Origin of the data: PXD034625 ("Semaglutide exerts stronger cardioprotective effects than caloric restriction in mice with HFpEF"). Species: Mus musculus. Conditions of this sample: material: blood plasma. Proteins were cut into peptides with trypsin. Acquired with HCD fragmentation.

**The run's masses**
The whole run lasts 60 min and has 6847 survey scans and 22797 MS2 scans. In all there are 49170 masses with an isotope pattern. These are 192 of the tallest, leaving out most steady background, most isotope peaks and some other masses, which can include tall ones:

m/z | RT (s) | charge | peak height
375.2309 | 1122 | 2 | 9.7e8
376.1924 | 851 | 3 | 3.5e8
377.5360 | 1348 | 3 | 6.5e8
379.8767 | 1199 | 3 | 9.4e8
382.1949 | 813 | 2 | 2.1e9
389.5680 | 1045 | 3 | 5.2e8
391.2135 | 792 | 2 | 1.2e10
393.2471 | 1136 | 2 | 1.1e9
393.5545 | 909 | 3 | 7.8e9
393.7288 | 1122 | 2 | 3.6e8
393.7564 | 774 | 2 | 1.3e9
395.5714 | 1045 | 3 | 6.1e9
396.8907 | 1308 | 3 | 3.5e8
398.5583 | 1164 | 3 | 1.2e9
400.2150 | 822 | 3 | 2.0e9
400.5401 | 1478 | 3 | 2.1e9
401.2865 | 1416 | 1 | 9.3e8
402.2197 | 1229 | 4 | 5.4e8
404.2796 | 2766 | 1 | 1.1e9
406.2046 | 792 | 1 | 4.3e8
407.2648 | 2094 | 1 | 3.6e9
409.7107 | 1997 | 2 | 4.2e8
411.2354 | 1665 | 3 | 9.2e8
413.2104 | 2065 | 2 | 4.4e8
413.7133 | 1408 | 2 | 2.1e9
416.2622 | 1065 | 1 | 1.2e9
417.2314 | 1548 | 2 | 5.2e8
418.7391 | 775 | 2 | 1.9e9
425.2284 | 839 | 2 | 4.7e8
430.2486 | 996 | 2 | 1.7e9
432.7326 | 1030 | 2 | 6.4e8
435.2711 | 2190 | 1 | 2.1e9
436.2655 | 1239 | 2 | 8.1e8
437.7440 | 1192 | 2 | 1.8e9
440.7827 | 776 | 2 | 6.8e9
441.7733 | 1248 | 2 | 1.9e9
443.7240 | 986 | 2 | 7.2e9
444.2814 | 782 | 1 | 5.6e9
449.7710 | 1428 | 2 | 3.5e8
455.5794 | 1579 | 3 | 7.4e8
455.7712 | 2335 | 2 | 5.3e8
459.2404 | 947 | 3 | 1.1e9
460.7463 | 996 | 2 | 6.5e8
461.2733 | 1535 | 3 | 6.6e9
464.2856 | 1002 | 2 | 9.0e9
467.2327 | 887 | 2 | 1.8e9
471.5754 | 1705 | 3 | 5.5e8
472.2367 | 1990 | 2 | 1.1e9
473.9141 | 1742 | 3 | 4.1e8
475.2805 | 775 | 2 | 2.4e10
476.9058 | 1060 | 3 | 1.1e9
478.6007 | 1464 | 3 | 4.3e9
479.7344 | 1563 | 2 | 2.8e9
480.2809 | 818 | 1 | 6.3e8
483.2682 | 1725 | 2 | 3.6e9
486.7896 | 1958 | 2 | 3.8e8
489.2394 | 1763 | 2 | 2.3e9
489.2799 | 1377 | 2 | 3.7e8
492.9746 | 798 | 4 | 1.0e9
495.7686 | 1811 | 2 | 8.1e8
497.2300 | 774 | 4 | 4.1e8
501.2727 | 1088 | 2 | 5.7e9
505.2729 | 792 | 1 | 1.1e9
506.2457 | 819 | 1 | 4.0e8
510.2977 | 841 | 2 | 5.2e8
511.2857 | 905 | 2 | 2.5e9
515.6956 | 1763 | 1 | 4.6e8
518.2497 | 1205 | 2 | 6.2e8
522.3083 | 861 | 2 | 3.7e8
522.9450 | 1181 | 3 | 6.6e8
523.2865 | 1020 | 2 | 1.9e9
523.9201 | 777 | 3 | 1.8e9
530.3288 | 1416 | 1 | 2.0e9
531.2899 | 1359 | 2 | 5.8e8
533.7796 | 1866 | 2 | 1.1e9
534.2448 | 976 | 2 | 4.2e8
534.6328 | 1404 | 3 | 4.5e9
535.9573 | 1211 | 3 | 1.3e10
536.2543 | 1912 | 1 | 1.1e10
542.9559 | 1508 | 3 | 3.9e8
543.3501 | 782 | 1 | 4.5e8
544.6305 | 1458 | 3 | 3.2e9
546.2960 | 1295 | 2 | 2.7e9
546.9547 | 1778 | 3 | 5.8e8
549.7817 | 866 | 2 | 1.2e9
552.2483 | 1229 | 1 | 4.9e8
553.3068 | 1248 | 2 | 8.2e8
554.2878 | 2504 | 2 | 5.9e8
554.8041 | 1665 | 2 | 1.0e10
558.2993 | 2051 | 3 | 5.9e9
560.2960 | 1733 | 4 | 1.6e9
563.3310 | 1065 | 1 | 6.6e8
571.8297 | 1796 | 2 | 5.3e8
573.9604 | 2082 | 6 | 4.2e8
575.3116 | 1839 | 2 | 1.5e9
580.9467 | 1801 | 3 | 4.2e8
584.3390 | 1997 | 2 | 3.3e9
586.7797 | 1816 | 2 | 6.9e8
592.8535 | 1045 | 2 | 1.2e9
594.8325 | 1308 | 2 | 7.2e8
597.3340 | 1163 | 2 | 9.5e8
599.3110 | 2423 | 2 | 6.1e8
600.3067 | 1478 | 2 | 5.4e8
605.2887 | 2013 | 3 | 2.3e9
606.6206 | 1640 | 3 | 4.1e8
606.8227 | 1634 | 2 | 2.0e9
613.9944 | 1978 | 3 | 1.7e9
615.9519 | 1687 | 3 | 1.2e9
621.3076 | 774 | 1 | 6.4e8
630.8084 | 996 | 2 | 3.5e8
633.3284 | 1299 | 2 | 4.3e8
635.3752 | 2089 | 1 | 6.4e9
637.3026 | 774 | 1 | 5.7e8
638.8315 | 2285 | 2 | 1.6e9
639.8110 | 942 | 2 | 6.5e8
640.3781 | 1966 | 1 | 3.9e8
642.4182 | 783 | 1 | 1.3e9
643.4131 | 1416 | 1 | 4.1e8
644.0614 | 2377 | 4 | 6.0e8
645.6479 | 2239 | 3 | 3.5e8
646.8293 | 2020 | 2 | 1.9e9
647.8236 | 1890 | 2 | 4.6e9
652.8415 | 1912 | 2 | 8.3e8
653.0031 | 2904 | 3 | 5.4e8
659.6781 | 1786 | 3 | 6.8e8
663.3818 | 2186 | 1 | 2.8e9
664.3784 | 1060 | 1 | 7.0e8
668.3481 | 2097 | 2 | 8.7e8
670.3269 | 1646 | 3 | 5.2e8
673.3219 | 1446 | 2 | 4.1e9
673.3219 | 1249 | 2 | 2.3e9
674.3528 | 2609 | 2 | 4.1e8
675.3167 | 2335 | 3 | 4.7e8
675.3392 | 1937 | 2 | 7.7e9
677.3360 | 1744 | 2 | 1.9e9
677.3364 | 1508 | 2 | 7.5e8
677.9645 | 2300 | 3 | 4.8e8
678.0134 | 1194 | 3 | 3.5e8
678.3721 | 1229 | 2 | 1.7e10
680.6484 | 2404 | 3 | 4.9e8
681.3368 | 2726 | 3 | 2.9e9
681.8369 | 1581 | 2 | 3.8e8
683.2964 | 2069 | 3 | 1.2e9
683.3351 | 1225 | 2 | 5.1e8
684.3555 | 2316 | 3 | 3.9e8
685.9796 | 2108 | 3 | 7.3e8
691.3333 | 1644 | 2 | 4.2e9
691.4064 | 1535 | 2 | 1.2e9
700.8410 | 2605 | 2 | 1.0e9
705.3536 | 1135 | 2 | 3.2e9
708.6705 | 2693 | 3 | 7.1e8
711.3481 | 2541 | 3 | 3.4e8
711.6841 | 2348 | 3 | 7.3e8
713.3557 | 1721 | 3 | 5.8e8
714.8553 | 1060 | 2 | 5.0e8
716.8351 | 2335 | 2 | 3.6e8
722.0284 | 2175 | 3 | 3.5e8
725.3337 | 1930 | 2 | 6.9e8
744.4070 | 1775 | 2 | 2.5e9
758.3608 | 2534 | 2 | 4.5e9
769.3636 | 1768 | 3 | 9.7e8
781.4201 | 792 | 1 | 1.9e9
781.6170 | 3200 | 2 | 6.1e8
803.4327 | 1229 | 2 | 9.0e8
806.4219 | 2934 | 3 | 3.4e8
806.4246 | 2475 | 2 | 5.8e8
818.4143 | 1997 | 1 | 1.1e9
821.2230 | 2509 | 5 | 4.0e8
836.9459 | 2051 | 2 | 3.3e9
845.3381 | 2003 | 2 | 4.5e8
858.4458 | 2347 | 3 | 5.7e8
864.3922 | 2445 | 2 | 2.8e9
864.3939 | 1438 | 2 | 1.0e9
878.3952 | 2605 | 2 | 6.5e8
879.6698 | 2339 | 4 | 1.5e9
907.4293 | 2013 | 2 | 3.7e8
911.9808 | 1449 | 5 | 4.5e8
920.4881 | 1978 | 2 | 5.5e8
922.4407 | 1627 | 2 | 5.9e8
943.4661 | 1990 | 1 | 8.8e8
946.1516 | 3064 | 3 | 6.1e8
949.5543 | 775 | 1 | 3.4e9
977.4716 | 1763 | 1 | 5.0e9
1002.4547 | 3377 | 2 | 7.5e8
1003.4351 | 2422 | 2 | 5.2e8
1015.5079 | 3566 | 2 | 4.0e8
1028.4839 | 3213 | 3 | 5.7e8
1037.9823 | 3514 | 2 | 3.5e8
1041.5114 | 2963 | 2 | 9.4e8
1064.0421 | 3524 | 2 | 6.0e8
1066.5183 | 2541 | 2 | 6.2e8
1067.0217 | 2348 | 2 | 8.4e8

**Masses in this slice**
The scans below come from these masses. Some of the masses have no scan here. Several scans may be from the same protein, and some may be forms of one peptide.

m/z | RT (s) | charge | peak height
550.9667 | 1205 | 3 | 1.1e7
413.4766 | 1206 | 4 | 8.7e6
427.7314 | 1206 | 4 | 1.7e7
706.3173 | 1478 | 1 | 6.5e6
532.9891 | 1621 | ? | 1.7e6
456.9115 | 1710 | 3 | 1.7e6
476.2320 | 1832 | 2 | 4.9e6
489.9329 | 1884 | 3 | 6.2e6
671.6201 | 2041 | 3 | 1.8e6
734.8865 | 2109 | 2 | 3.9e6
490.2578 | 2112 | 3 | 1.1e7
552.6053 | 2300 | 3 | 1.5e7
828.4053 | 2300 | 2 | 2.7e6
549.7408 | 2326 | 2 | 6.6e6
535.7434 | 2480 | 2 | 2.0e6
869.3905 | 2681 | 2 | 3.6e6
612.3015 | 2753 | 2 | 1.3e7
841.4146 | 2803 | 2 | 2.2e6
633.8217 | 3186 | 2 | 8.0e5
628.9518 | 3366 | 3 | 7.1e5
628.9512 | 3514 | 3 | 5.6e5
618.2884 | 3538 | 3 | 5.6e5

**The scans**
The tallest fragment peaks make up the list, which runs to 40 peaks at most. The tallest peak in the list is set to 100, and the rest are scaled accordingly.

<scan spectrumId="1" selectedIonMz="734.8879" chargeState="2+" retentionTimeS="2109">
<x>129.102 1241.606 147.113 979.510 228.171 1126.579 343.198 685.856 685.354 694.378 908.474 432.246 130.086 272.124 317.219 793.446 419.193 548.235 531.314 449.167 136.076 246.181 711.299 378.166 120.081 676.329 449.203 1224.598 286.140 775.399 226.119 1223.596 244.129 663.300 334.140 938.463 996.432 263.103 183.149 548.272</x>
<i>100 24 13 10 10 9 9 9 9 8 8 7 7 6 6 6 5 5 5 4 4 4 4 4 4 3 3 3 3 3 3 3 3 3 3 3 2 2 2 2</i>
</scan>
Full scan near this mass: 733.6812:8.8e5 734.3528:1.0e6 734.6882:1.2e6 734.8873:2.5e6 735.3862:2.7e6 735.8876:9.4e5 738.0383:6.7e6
Proposed sequence: VKDFAN(+0.98)VYVDAVK - 0.99
From: Apolipoprotein A-I (Apoa1, Q00623)
Identified fragments: imm(F) (120.08); y1-H2O (129.10); y1-NH3 (130.09); imm(Y) (136.08); y1 (147.11); b2 (228.17); int KD (244.13); y2 (246.18); int DF (263.10); int AN(+0.98)V (286.14); y3 (317.22); int DFA (334.14); b3 (343.20); int N(+0.98)VY (378.17); y4 (432.25); int DFAN(+0.98) (449.17); int AN(+0.98)VY (449.20); y5 (531.31); b6 (676.33); y12++ (685.35); y12++ M+1 (685.86); y6 (694.38); b7 (775.40); y7 (793.45); y8 (908.47); b8 (938.46); y9 (979.51); y10 (1126.58); b11 (1223.60); b11 M+1 (1224.60); y11 (1241.61)

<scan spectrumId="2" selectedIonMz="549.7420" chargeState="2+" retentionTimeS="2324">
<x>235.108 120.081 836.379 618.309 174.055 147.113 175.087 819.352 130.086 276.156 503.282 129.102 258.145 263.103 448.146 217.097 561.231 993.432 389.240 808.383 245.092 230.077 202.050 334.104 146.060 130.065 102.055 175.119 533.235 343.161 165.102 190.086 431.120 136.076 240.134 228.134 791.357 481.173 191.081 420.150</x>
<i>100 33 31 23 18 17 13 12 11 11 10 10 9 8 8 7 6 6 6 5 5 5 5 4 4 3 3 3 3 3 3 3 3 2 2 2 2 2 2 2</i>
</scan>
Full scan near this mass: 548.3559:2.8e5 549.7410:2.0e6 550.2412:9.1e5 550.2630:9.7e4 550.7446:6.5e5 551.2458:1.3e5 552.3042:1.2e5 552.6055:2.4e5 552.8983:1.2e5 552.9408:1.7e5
Proposed sequence: DFW(+31.99)DNLEK - 0.90
From: Apolipoprotein A-I (Apoa1, Q00623)
Identified fragments: imm(E) (102.06); imm(F) (120.08); y1-H2O (129.10); y1-NH3 (130.09); y1 (147.11); int NL (228.13); int DN (230.08); a2 (235.11); b2-H2O (245.09); y2-H2O (258.15); b2 (263.10); y2 (276.16); int W(+31.99)D (334.10); int DNL (343.16); y3 (389.24); int W(+31.99)DN (448.15); b3 (481.17); y4 (503.28); int W(+31.99)DNL (561.23); y5 (618.31); y6-NH3 (819.35); y6 (836.38)

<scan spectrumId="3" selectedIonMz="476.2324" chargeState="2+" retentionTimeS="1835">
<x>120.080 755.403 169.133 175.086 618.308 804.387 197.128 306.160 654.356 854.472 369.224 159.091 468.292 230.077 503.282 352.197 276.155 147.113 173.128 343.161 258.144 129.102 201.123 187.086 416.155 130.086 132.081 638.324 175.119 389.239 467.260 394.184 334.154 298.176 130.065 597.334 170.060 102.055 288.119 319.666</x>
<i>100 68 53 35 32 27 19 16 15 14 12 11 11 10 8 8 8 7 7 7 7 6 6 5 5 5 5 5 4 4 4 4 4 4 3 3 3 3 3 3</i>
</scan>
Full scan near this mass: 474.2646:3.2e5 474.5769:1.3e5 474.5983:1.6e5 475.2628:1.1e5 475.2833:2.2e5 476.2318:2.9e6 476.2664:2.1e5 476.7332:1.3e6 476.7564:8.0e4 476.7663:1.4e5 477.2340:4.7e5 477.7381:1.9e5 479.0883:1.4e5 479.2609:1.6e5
Against scan 2, the neutral mass is about 147.02 Da lighter. Recurring here: that scan's y1, y2, y3, y4 and y5. Moved by the same mass: scan 2's b3 to 334.15 (b2 here).
Proposed sequence: FWDNLEK - 0.99
From: Apolipoprotein A-I (Apoa1, Q00623)
Identified fragments: imm(E) (102.06); imm(F) (120.08); y1-H2O (129.10); y1-NH3 (130.09); y1 (147.11); imm(W) (159.09); int DN (230.08); y2-H2O (258.14); y2 (276.16); a2 (306.16); b2 (334.15); int DNL (343.16); y3 (389.24); y6-NH3++ (394.18); int WDN (416.16); y4 (503.28); y5 (618.31); y6 (804.39)

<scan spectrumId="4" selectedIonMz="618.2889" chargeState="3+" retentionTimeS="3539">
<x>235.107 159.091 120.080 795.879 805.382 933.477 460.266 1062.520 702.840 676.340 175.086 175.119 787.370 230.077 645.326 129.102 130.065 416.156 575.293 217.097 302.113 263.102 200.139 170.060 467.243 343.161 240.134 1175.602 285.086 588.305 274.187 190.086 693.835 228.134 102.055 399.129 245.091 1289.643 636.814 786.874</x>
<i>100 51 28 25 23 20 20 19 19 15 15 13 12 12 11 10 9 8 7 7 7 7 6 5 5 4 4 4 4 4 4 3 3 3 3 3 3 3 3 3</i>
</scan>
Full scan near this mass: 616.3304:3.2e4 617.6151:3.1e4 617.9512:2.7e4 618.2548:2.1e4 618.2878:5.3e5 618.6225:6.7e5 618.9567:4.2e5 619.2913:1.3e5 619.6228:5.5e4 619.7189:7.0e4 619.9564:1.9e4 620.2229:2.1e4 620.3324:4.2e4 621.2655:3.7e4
Proposed sequence: DFWDNLEKETDWVR - 0.99
From: Apolipoprotein A-I (Apoa1, Q00623)
Identified fragments: imm(E) (102.06); imm(F) (120.08); imm(W) (159.09); y1 (175.12); int NL-CO (200.14); int NL (228.13); int DN (230.08); a2 (235.11); b2-H2O (245.09); b2 (263.10); y2 (274.19); int WD (302.11); int DNL (343.16); int WDN (416.16); y3 (460.27); y7++ (467.24); y4 (575.29); y9++ (588.31); y10-NH3++ (636.81); y10++ (645.33); y5 (676.34); y11-H2O++ (693.84); y11++ (702.84); y12-H2O++ (786.87); y6-H2O (787.37); y12++ (795.88); y6 (805.38); y7 (933.48); y8 (1062.52); y9 (1175.60); y10 (1289.64)

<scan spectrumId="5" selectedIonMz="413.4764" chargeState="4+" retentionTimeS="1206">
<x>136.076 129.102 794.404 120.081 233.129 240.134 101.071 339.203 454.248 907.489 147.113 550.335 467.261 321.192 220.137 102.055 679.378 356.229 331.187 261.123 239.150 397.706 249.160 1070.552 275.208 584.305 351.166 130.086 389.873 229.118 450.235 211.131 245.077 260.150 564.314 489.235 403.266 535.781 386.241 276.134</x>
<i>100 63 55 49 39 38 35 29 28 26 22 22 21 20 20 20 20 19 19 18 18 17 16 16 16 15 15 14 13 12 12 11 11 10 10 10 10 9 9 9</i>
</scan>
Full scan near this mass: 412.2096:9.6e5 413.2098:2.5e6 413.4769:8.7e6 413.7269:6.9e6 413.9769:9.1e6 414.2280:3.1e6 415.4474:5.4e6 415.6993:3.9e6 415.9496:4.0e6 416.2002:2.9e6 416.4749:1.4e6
Proposed sequence: QKVQPYLDEFQKK - 0.99
From: Apolipoprotein A-I (Apoa1, Q00623)
Identified fragments: a1 (101.07); imm(E) (102.06); b2-H2O++ (120.08); y1-H2O (129.10); y1-NH3 (130.09); imm(Y) (136.08); y1 (147.11); int LD (229.12); int PY-CO (233.13); b2-H2O (239.15); b2-NH3 (240.13); int DE (245.08); int PY (261.12); y2 (275.21); int FQ (276.13); y5-H2O++ (331.19); b3-NH3 (339.20); b3 (356.23); y3-NH3 (386.24); y9+++ (389.87); y6++ (397.71); y3 (403.27); y7++ (454.25); b4-NH3 (467.26); int PYLD (489.24); y8++ (535.78); y4 (550.34); b5-NH3 (564.31); y9++ (584.31); y5 (679.38); y6 (794.40); y7 (907.49); y8 (1070.55)

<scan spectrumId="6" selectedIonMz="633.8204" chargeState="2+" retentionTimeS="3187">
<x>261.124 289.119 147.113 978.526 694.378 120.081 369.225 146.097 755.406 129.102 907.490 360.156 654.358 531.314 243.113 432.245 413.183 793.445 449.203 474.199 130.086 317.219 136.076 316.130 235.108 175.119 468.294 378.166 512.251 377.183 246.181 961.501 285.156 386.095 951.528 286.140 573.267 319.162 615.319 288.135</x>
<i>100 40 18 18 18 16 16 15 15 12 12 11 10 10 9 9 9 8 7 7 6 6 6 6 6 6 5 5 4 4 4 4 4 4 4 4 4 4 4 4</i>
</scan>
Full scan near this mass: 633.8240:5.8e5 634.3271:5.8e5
Relative to scan 1, this peptide measures about 202.13 Da lighter. The peaks in common include scan 1's y1, y2, y3, y4, y5, y6 and y7. Shifted by that mass: scan 1's b6 to 474.20 (b4 here), b7 to 573.27 (b5 here).
Proposed sequence: (+26.02)-DFANVYVDAVK - 0.80
From: Apolipoprotein A-I (Apoa1, Q00623), if the peptide is right
Identified fragments: imm(F) (120.08); y1-H2O (129.10); y1-NH3 (130.09); imm(Y) (136.08); y1 (147.11); y2 (246.18); a2 (261.12); int ANV (285.16); int VDA (286.14); b2 (289.12); y3 (317.22); b3 (360.16); int NVY (377.18); int YVD (378.17); y4 (432.25); int YVDA (449.20); b4 (474.20); y5 (531.31); b5 (573.27); y6 (694.38); y7 (793.45); y8 (907.49); y9-NH3 (961.50); y9 (978.53)

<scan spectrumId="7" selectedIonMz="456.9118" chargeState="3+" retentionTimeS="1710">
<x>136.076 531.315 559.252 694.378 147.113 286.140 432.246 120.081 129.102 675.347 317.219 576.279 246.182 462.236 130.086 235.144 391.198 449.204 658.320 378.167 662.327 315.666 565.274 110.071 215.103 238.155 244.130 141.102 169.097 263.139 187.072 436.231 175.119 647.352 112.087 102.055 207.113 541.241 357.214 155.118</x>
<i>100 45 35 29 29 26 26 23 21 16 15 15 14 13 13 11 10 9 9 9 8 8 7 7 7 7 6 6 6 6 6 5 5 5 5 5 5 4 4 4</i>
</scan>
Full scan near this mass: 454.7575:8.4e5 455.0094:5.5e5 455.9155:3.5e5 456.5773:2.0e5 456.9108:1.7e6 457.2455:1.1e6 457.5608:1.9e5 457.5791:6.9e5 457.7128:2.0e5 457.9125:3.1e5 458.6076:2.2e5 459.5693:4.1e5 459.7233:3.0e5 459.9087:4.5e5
Relative to scan 1, this peptide measures about 100.05 Da lighter. Shared peaks include scan 1's y1, y2, y3, y4, y5 and y6. Shifted by that mass: scan 1's b6 to 576.28 (b5 here), b7 to 675.35 (b6 here).
Proposed sequence: KDFANVYVDAVK - 0.99
From: Apolipoprotein A-I (Apoa1, Q00623)
Identified fragments: imm(F) (120.08); y1-H2O (129.10); y1-NH3 (130.09); imm(Y) (136.08); y1 (147.11); int DA (187.07); int VD (215.10); int VY-CO (235.14); b2 (244.13); y2 (246.18); int VY (263.14); int VDA (286.14); y3 (317.22); int YVD (378.17); b3 (391.20); y4 (432.25); int YVDA (449.20); b4 (462.24); y5 (531.32); b5-NH3 (559.25); b5 (576.28); a6 (647.35); b6-NH3 (658.32); b6 (675.35); y6 (694.38)

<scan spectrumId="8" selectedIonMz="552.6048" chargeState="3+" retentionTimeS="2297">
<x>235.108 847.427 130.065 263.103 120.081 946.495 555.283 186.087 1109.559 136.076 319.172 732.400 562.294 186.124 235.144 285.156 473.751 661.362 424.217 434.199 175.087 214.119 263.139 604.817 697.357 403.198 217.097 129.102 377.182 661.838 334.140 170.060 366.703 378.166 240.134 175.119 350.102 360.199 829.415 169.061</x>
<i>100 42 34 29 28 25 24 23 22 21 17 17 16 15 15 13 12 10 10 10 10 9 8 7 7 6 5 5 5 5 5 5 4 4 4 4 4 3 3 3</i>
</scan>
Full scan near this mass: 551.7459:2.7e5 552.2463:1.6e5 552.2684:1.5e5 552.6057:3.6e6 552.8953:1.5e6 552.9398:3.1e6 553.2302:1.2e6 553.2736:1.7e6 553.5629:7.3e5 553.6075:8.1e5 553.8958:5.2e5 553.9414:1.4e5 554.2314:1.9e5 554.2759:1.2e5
Proposed sequence: DFANVYVDAVKDSGR - 0.99
From: Apolipoprotein A-I (Apoa1, Q00623)
Identified fragments: imm(F) (120.08); imm(Y) (136.08); y1 (175.12); int AN (186.09); int NV-CO (186.12); int NV (214.12); a2 (235.11); int VY-CO (235.14); b2 (263.10); int VY (263.14); int ANV (285.16); y3 (319.17); b3 (334.14); y7++ (366.70); int NVY (377.18); int YVD (378.17); y8++ (424.22); y4 (434.20); y9++ (473.75); y10++ (555.28); y5 (562.29); y11++ (604.82); y6 (661.36); y12++ (661.84); y13++ (697.36); y7 (732.40); y8-H2O (829.42); y8 (847.43); y9 (946.50); y10 (1109.56)

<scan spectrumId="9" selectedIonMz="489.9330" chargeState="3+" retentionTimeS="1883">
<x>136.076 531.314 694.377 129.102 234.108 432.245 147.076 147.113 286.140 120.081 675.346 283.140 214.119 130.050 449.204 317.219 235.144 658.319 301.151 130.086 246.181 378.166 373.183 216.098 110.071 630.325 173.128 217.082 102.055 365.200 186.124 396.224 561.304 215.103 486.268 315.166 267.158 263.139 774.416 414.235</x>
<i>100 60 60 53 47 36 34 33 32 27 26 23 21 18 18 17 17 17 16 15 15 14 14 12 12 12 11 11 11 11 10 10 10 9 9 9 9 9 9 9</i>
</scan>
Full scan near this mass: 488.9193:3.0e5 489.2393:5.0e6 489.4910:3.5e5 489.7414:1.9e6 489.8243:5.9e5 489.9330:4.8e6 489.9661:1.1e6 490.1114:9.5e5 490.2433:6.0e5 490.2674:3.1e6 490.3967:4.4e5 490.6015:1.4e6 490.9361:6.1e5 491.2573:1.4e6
Against scan 1, the neutral mass is about 0.98 Da lighter. Shared peaks include scan 1's y1, y2, y3, y4, y5 and y6. Shifted by that mass: that scan's b6 to 675.35, b7 to 774.42.
Proposed sequence: VKDFANVYVDAVK - 0.99
From: Apolipoprotein A-I (Apoa1, Q00623)
Identified fragments: imm(F) (120.08); y1-H2O (129.10); y1-NH3 (130.09); imm(Y) (136.08); y1 (147.11); int NV-CO (186.12); int NV (214.12); int VD (215.10); int VY-CO (235.14); y2 (246.18); int VY (263.14); int VDA (286.14); y3 (317.22); int YVD (378.17); y4-H2O (414.24); y4 (432.25); int YVDA (449.20); y5 (531.31); b5 (561.30); b6-NH3 (658.32); b6 (675.35); y6 (694.38); b7 (774.42)

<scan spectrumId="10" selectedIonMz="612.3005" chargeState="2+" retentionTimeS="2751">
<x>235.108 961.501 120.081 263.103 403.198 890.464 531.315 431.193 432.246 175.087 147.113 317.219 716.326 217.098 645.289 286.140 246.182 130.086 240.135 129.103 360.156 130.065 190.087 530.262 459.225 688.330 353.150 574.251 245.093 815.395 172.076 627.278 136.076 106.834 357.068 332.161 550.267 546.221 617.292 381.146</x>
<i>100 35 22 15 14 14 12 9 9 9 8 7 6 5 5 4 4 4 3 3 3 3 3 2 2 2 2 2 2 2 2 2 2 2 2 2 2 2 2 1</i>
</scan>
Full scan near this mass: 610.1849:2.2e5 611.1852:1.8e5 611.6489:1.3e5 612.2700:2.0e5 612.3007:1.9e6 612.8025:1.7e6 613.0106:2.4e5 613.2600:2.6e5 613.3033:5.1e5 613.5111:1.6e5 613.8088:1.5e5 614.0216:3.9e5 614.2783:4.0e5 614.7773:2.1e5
Against scan 7, this peptide measures about 145.13 Da lighter. Recurring here: that scan's y1, y2, y3, y4 and y5.
Proposed sequence: DFAN(-17.03)VYVDAVK - 0.70
From: Apolipoprotein A-I (Apoa1, Q00623), if the peptide is right
Identified fragments: imm(F) (120.08); y1-H2O (129.10); y1-NH3 (130.09); imm(Y) (136.08); y1 (147.11); a2 (235.11); b2-H2O (245.09); y2 (246.18); b2 (263.10); int VDA (286.14); y3 (317.22); int N(-17.03)VY (360.16); int AN(-17.03)VY (431.19); y4 (432.25); int N(-17.03)VYV (459.23); y5 (531.32); y8 (890.46); y9 (961.50)

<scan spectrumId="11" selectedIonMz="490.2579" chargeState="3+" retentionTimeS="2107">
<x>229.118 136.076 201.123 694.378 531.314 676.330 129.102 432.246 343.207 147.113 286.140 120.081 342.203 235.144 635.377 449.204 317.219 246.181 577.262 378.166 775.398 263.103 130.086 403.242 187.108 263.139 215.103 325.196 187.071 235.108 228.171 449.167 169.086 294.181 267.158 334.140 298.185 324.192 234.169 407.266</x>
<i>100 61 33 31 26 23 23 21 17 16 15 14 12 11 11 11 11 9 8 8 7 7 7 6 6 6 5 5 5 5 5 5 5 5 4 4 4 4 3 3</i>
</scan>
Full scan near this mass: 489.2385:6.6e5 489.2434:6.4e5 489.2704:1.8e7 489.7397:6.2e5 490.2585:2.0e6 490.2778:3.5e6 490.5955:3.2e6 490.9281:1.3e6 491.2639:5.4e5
Same neutral mass as scan 1, in a different charge state and at about the same time. The peaks in common include that scan's b6, b7, y1, y2, y3, y4, y5 and y6.
Proposed sequence: VKDFAN(+0.98)VYVDAVK - 0.85
From: Apolipoprotein A-I (Apoa1, Q00623)
Identified fragments: imm(F) (120.08); y1-H2O (129.10); y1-NH3 (130.09); imm(Y) (136.08); y1 (147.11); int AN(+0.98) (187.07); int N(+0.98)V-CO (187.11); int N(+0.98)V (215.10); b2 (228.17); int DF-CO (235.11); int VY-CO (235.14); y2 (246.18); int DF (263.10); int VY (263.14); int AN(+0.98)V (286.14); y3 (317.22); int DFA (334.14); int N(+0.98)VY (378.17); y4 (432.25); int DFAN(+0.98) (449.17); int AN(+0.98)VY (449.20); y5 (531.31); b6 (676.33); y6 (694.38); b7 (775.40)

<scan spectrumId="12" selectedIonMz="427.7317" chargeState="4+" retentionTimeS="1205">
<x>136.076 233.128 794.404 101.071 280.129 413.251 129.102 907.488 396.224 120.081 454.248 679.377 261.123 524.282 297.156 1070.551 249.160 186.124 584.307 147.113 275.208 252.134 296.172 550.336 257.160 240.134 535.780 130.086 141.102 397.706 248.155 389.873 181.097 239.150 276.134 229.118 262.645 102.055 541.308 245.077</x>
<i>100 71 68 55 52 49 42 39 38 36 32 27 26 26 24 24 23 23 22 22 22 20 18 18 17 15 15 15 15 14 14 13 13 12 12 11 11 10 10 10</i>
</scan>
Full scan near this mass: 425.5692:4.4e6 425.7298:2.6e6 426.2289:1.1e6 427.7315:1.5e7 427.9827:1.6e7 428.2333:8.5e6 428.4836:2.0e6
Proposed sequence: QK(+57.02)VQPYLDEFQKK - 0.35 / (+57.02)-QKVQPYLDEFQKK - 0.25
The fragments leave the site open.
From: Apolipoprotein A-I (Apoa1, Q00623), if the peptide is right
Identified fragments (best match): a1 (101.07); imm(E) (102.06); imm(F) (120.08); y1-H2O (129.10); y1-NH3 (130.09); imm(Y) (136.08); y1 (147.11); int LD (229.12); int PY-CO (233.13); int DE (245.08); int QK (257.16); int PY (261.12); b4-NH3++ (262.65); y2 (275.21); int FQ (276.13); b2-H2O (296.17); b2-NH3 (297.16); y9+++ (389.87); b3-NH3 (396.22); y6++ (397.71); b3 (413.25); y7++ (454.25); b4-NH3 (524.28); y8++ (535.78); b4 (541.31); y4 (550.34); y9++ (584.31); y5 (679.38); y6 (794.40); y7 (907.49); y8 (1070.55)

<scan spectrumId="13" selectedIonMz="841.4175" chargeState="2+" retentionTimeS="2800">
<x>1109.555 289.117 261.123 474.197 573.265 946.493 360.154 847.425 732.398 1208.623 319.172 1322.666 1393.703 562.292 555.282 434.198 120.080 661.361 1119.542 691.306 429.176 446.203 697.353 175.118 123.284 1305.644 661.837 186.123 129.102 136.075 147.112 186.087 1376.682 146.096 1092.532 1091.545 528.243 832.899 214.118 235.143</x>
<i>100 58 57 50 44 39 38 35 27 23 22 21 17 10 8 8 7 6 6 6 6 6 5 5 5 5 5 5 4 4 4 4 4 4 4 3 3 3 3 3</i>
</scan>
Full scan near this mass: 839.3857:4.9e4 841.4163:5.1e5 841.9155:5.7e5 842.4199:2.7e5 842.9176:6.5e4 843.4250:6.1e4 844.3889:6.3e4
Compared with scan 8, the neutral mass is about 26.03 Da heavier. Shared peaks include that scan's y6, y7, y8, y9, y10, y10++, y12++ and y13++.
Proposed sequence: (+26.02)-DFANVYVDAVKDSGR - 0.90
From: Apolipoprotein A-I (Apoa1, Q00623)
Identified fragments: imm(F) (120.08); imm(Y) (136.08); y1 (175.12); int AN (186.09); int NV-CO (186.12); int NV (214.12); a2 (261.12); b2 (289.12); y3 (319.17); b3 (360.15); y4 (434.20); a4 (446.20); b4 (474.20); y10++ (555.28); y5 (562.29); b5 (573.27); y6 (661.36); y12++ (661.84); y13++ (697.35); y7 (732.40); precursor-NH3++ (832.90); y8 (847.43); y9 (946.49); y10-H2O (1091.55); y10-NH3 (1092.53); y10 (1109.56); y11 (1208.62); y12-NH3 (1305.64); y12 (1322.67); y13-NH3 (1376.68); y13 (1393.70)

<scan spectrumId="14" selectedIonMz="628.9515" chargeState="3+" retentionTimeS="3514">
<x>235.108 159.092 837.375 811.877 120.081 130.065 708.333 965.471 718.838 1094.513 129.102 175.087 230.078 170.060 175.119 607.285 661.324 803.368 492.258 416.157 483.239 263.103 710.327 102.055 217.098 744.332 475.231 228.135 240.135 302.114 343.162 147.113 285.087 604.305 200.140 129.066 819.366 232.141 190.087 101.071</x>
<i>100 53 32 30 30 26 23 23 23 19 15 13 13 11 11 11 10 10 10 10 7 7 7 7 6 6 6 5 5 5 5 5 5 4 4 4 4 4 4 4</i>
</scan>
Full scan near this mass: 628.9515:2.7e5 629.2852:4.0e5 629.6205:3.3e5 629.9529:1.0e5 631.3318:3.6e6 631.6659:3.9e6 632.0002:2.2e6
Compared with scan 4, the neutral mass is about 31.99 Da heavier. Shared peaks include scan 4's b2 and y1. Shifted by that mass: scan 4's y3 to 492.26, y4 to 607.29, y5 to 708.33, y6 to 837.38, y7 to 965.47.
Proposed sequence: DFWDNLEKETDW(+31.99)VR - 0.90
From: Apolipoprotein A-I (Apoa1, Q00623)
Identified fragments: imm(E) (102.06); imm(F) (120.08); imm(W) (159.09); y1 (175.12); int NL-CO (200.14); int NL (228.14); int DN (230.08); a2 (235.11); b2 (263.10); int WD (302.11); int DNL (343.16); int WDN (416.16); y3-NH3 (475.23); y7++ (483.24); y3 (492.26); y9++ (604.31); y4 (607.29); y10++ (661.32); y5 (708.33); y11-NH3++ (710.33); y11++ (718.84); y12-NH3++ (803.37); y12++ (811.88); y6-H2O (819.37); y6 (837.38); y7 (965.47); y8 (1094.51)

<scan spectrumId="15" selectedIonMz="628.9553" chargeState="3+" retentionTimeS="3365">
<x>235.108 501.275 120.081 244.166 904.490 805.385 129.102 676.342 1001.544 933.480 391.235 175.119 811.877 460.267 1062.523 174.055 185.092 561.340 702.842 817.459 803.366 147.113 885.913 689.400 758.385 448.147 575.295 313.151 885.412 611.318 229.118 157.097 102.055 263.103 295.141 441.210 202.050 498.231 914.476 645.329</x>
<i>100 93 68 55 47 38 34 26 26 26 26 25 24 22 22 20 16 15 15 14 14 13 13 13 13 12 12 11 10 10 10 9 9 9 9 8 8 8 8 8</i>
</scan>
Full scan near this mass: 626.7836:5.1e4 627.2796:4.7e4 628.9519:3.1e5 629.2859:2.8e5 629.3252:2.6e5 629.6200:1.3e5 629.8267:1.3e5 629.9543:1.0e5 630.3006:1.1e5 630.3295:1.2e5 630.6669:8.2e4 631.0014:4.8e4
The same precursor as scan 14, but 2 min earlier. A modification may sit on another residue here, which would move the fragments between the two sites. The peaks in common include scan 14's b2, y1 and y12++.
Proposed sequence: DFW(+31.99)DNLEKETDWVR - 0.90
From: Apolipoprotein A-I (Apoa1, Q00623)
Identified fragments: imm(E) (102.06); imm(F) (120.08); y1 (175.12); a2 (235.11); b2 (263.10); int W(+31.99)DN (448.15); y3 (460.27); y4 (575.30); y10++ (645.33); y5 (676.34); y11++ (702.84); y12-NH3++ (803.37); y6 (805.39); y12++ (811.88); y13++ (885.41); y13++ M+1 (885.91); y7 (933.48); y8 (1062.52)

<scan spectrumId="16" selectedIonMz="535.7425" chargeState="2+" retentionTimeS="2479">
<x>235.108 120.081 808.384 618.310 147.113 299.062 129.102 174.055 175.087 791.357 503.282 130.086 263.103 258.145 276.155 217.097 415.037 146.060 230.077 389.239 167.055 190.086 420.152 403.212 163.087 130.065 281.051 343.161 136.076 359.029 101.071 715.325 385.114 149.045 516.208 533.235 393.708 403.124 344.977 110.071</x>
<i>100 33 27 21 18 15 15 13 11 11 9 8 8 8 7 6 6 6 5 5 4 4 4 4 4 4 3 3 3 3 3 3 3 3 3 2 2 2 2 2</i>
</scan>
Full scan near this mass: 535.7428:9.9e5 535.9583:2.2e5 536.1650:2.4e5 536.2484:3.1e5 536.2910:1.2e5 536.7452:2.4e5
Compared with scan 2, this peptide measures about 28.00 Da lighter. Shared peaks include that scan's b2, y1, y2, y3, y4 and y5. Moved by the same mass: that scan's y6 to 808.38.
Proposed sequence: DFW(+3.99)DNLEK - 0.90
From: Apolipoprotein A-I (Apoa1, Q00623)
Identified fragments: imm(F) (120.08); y1-H2O (129.10); y1-NH3 (130.09); y1 (147.11); int DN (230.08); a2 (235.11); y2-H2O (258.15); b2 (263.10); y2 (276.16); int DNL (343.16); y3 (389.24); int W(+3.99)DN (420.15); y4 (503.28); int W(+3.99)DNL (533.24); y5 (618.31); y6-NH3 (791.36); y6 (808.38)

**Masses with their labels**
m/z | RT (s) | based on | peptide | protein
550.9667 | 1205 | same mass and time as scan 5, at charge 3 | QKVQPYLDEFQKK | Apoa1
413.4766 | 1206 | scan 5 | QKVQPYLDEFQKK | Apoa1
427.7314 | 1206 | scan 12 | QK(+57.02)VQPYLDEFQKK (only a guess) | Apoa1, if the peptide is right
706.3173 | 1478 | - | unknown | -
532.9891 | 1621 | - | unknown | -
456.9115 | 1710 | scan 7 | KDFANVYVDAVK | Apoa1
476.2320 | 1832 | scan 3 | FWDNLEK | Apoa1
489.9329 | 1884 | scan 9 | VKDFANVYVDAVK | Apoa1
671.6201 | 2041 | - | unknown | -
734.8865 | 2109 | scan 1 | VKDFAN(+0.98)VYVDAVK | Apoa1
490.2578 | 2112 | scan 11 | VKDFAN(+0.98)VYVDAVK | Apoa1
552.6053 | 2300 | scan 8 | DFANVYVDAVKDSGR | Apoa1
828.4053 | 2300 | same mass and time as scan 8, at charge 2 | DFANVYVDAVKDSGR | Apoa1
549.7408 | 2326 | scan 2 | DFW(+31.99)DNLEK | Apoa1
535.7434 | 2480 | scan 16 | DFW(+3.99)DNLEK | Apoa1
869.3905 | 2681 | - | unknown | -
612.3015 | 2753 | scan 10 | DFAN(-17.03)VYVDAVK (uncertain) | Apoa1, if the peptide is right
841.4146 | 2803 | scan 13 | (+26.02)-DFANVYVDAVKDSGR | Apoa1
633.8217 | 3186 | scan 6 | (+26.02)-DFANVYVDAVK (uncertain) | Apoa1, if the peptide is right
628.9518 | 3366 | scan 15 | DFW(+31.99)DNLEKETDWVR | Apoa1
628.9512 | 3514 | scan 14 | DFWDNLEKETDW(+31.99)VR | Apoa1
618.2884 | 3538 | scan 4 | DFWDNLEKETDWVR | Apoa1

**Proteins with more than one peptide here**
- Scans 1, 2, 3, 4, 5, 7, 8, 9, 11, 13, 14, 15 and 16: 7 peptides of Apolipoprotein A-I (Apoa1, Q00623). These scans cover residues 34-50, 93-106 and 118-130 of its 264 residues. Scans 6, 10 and 12 may belong here too.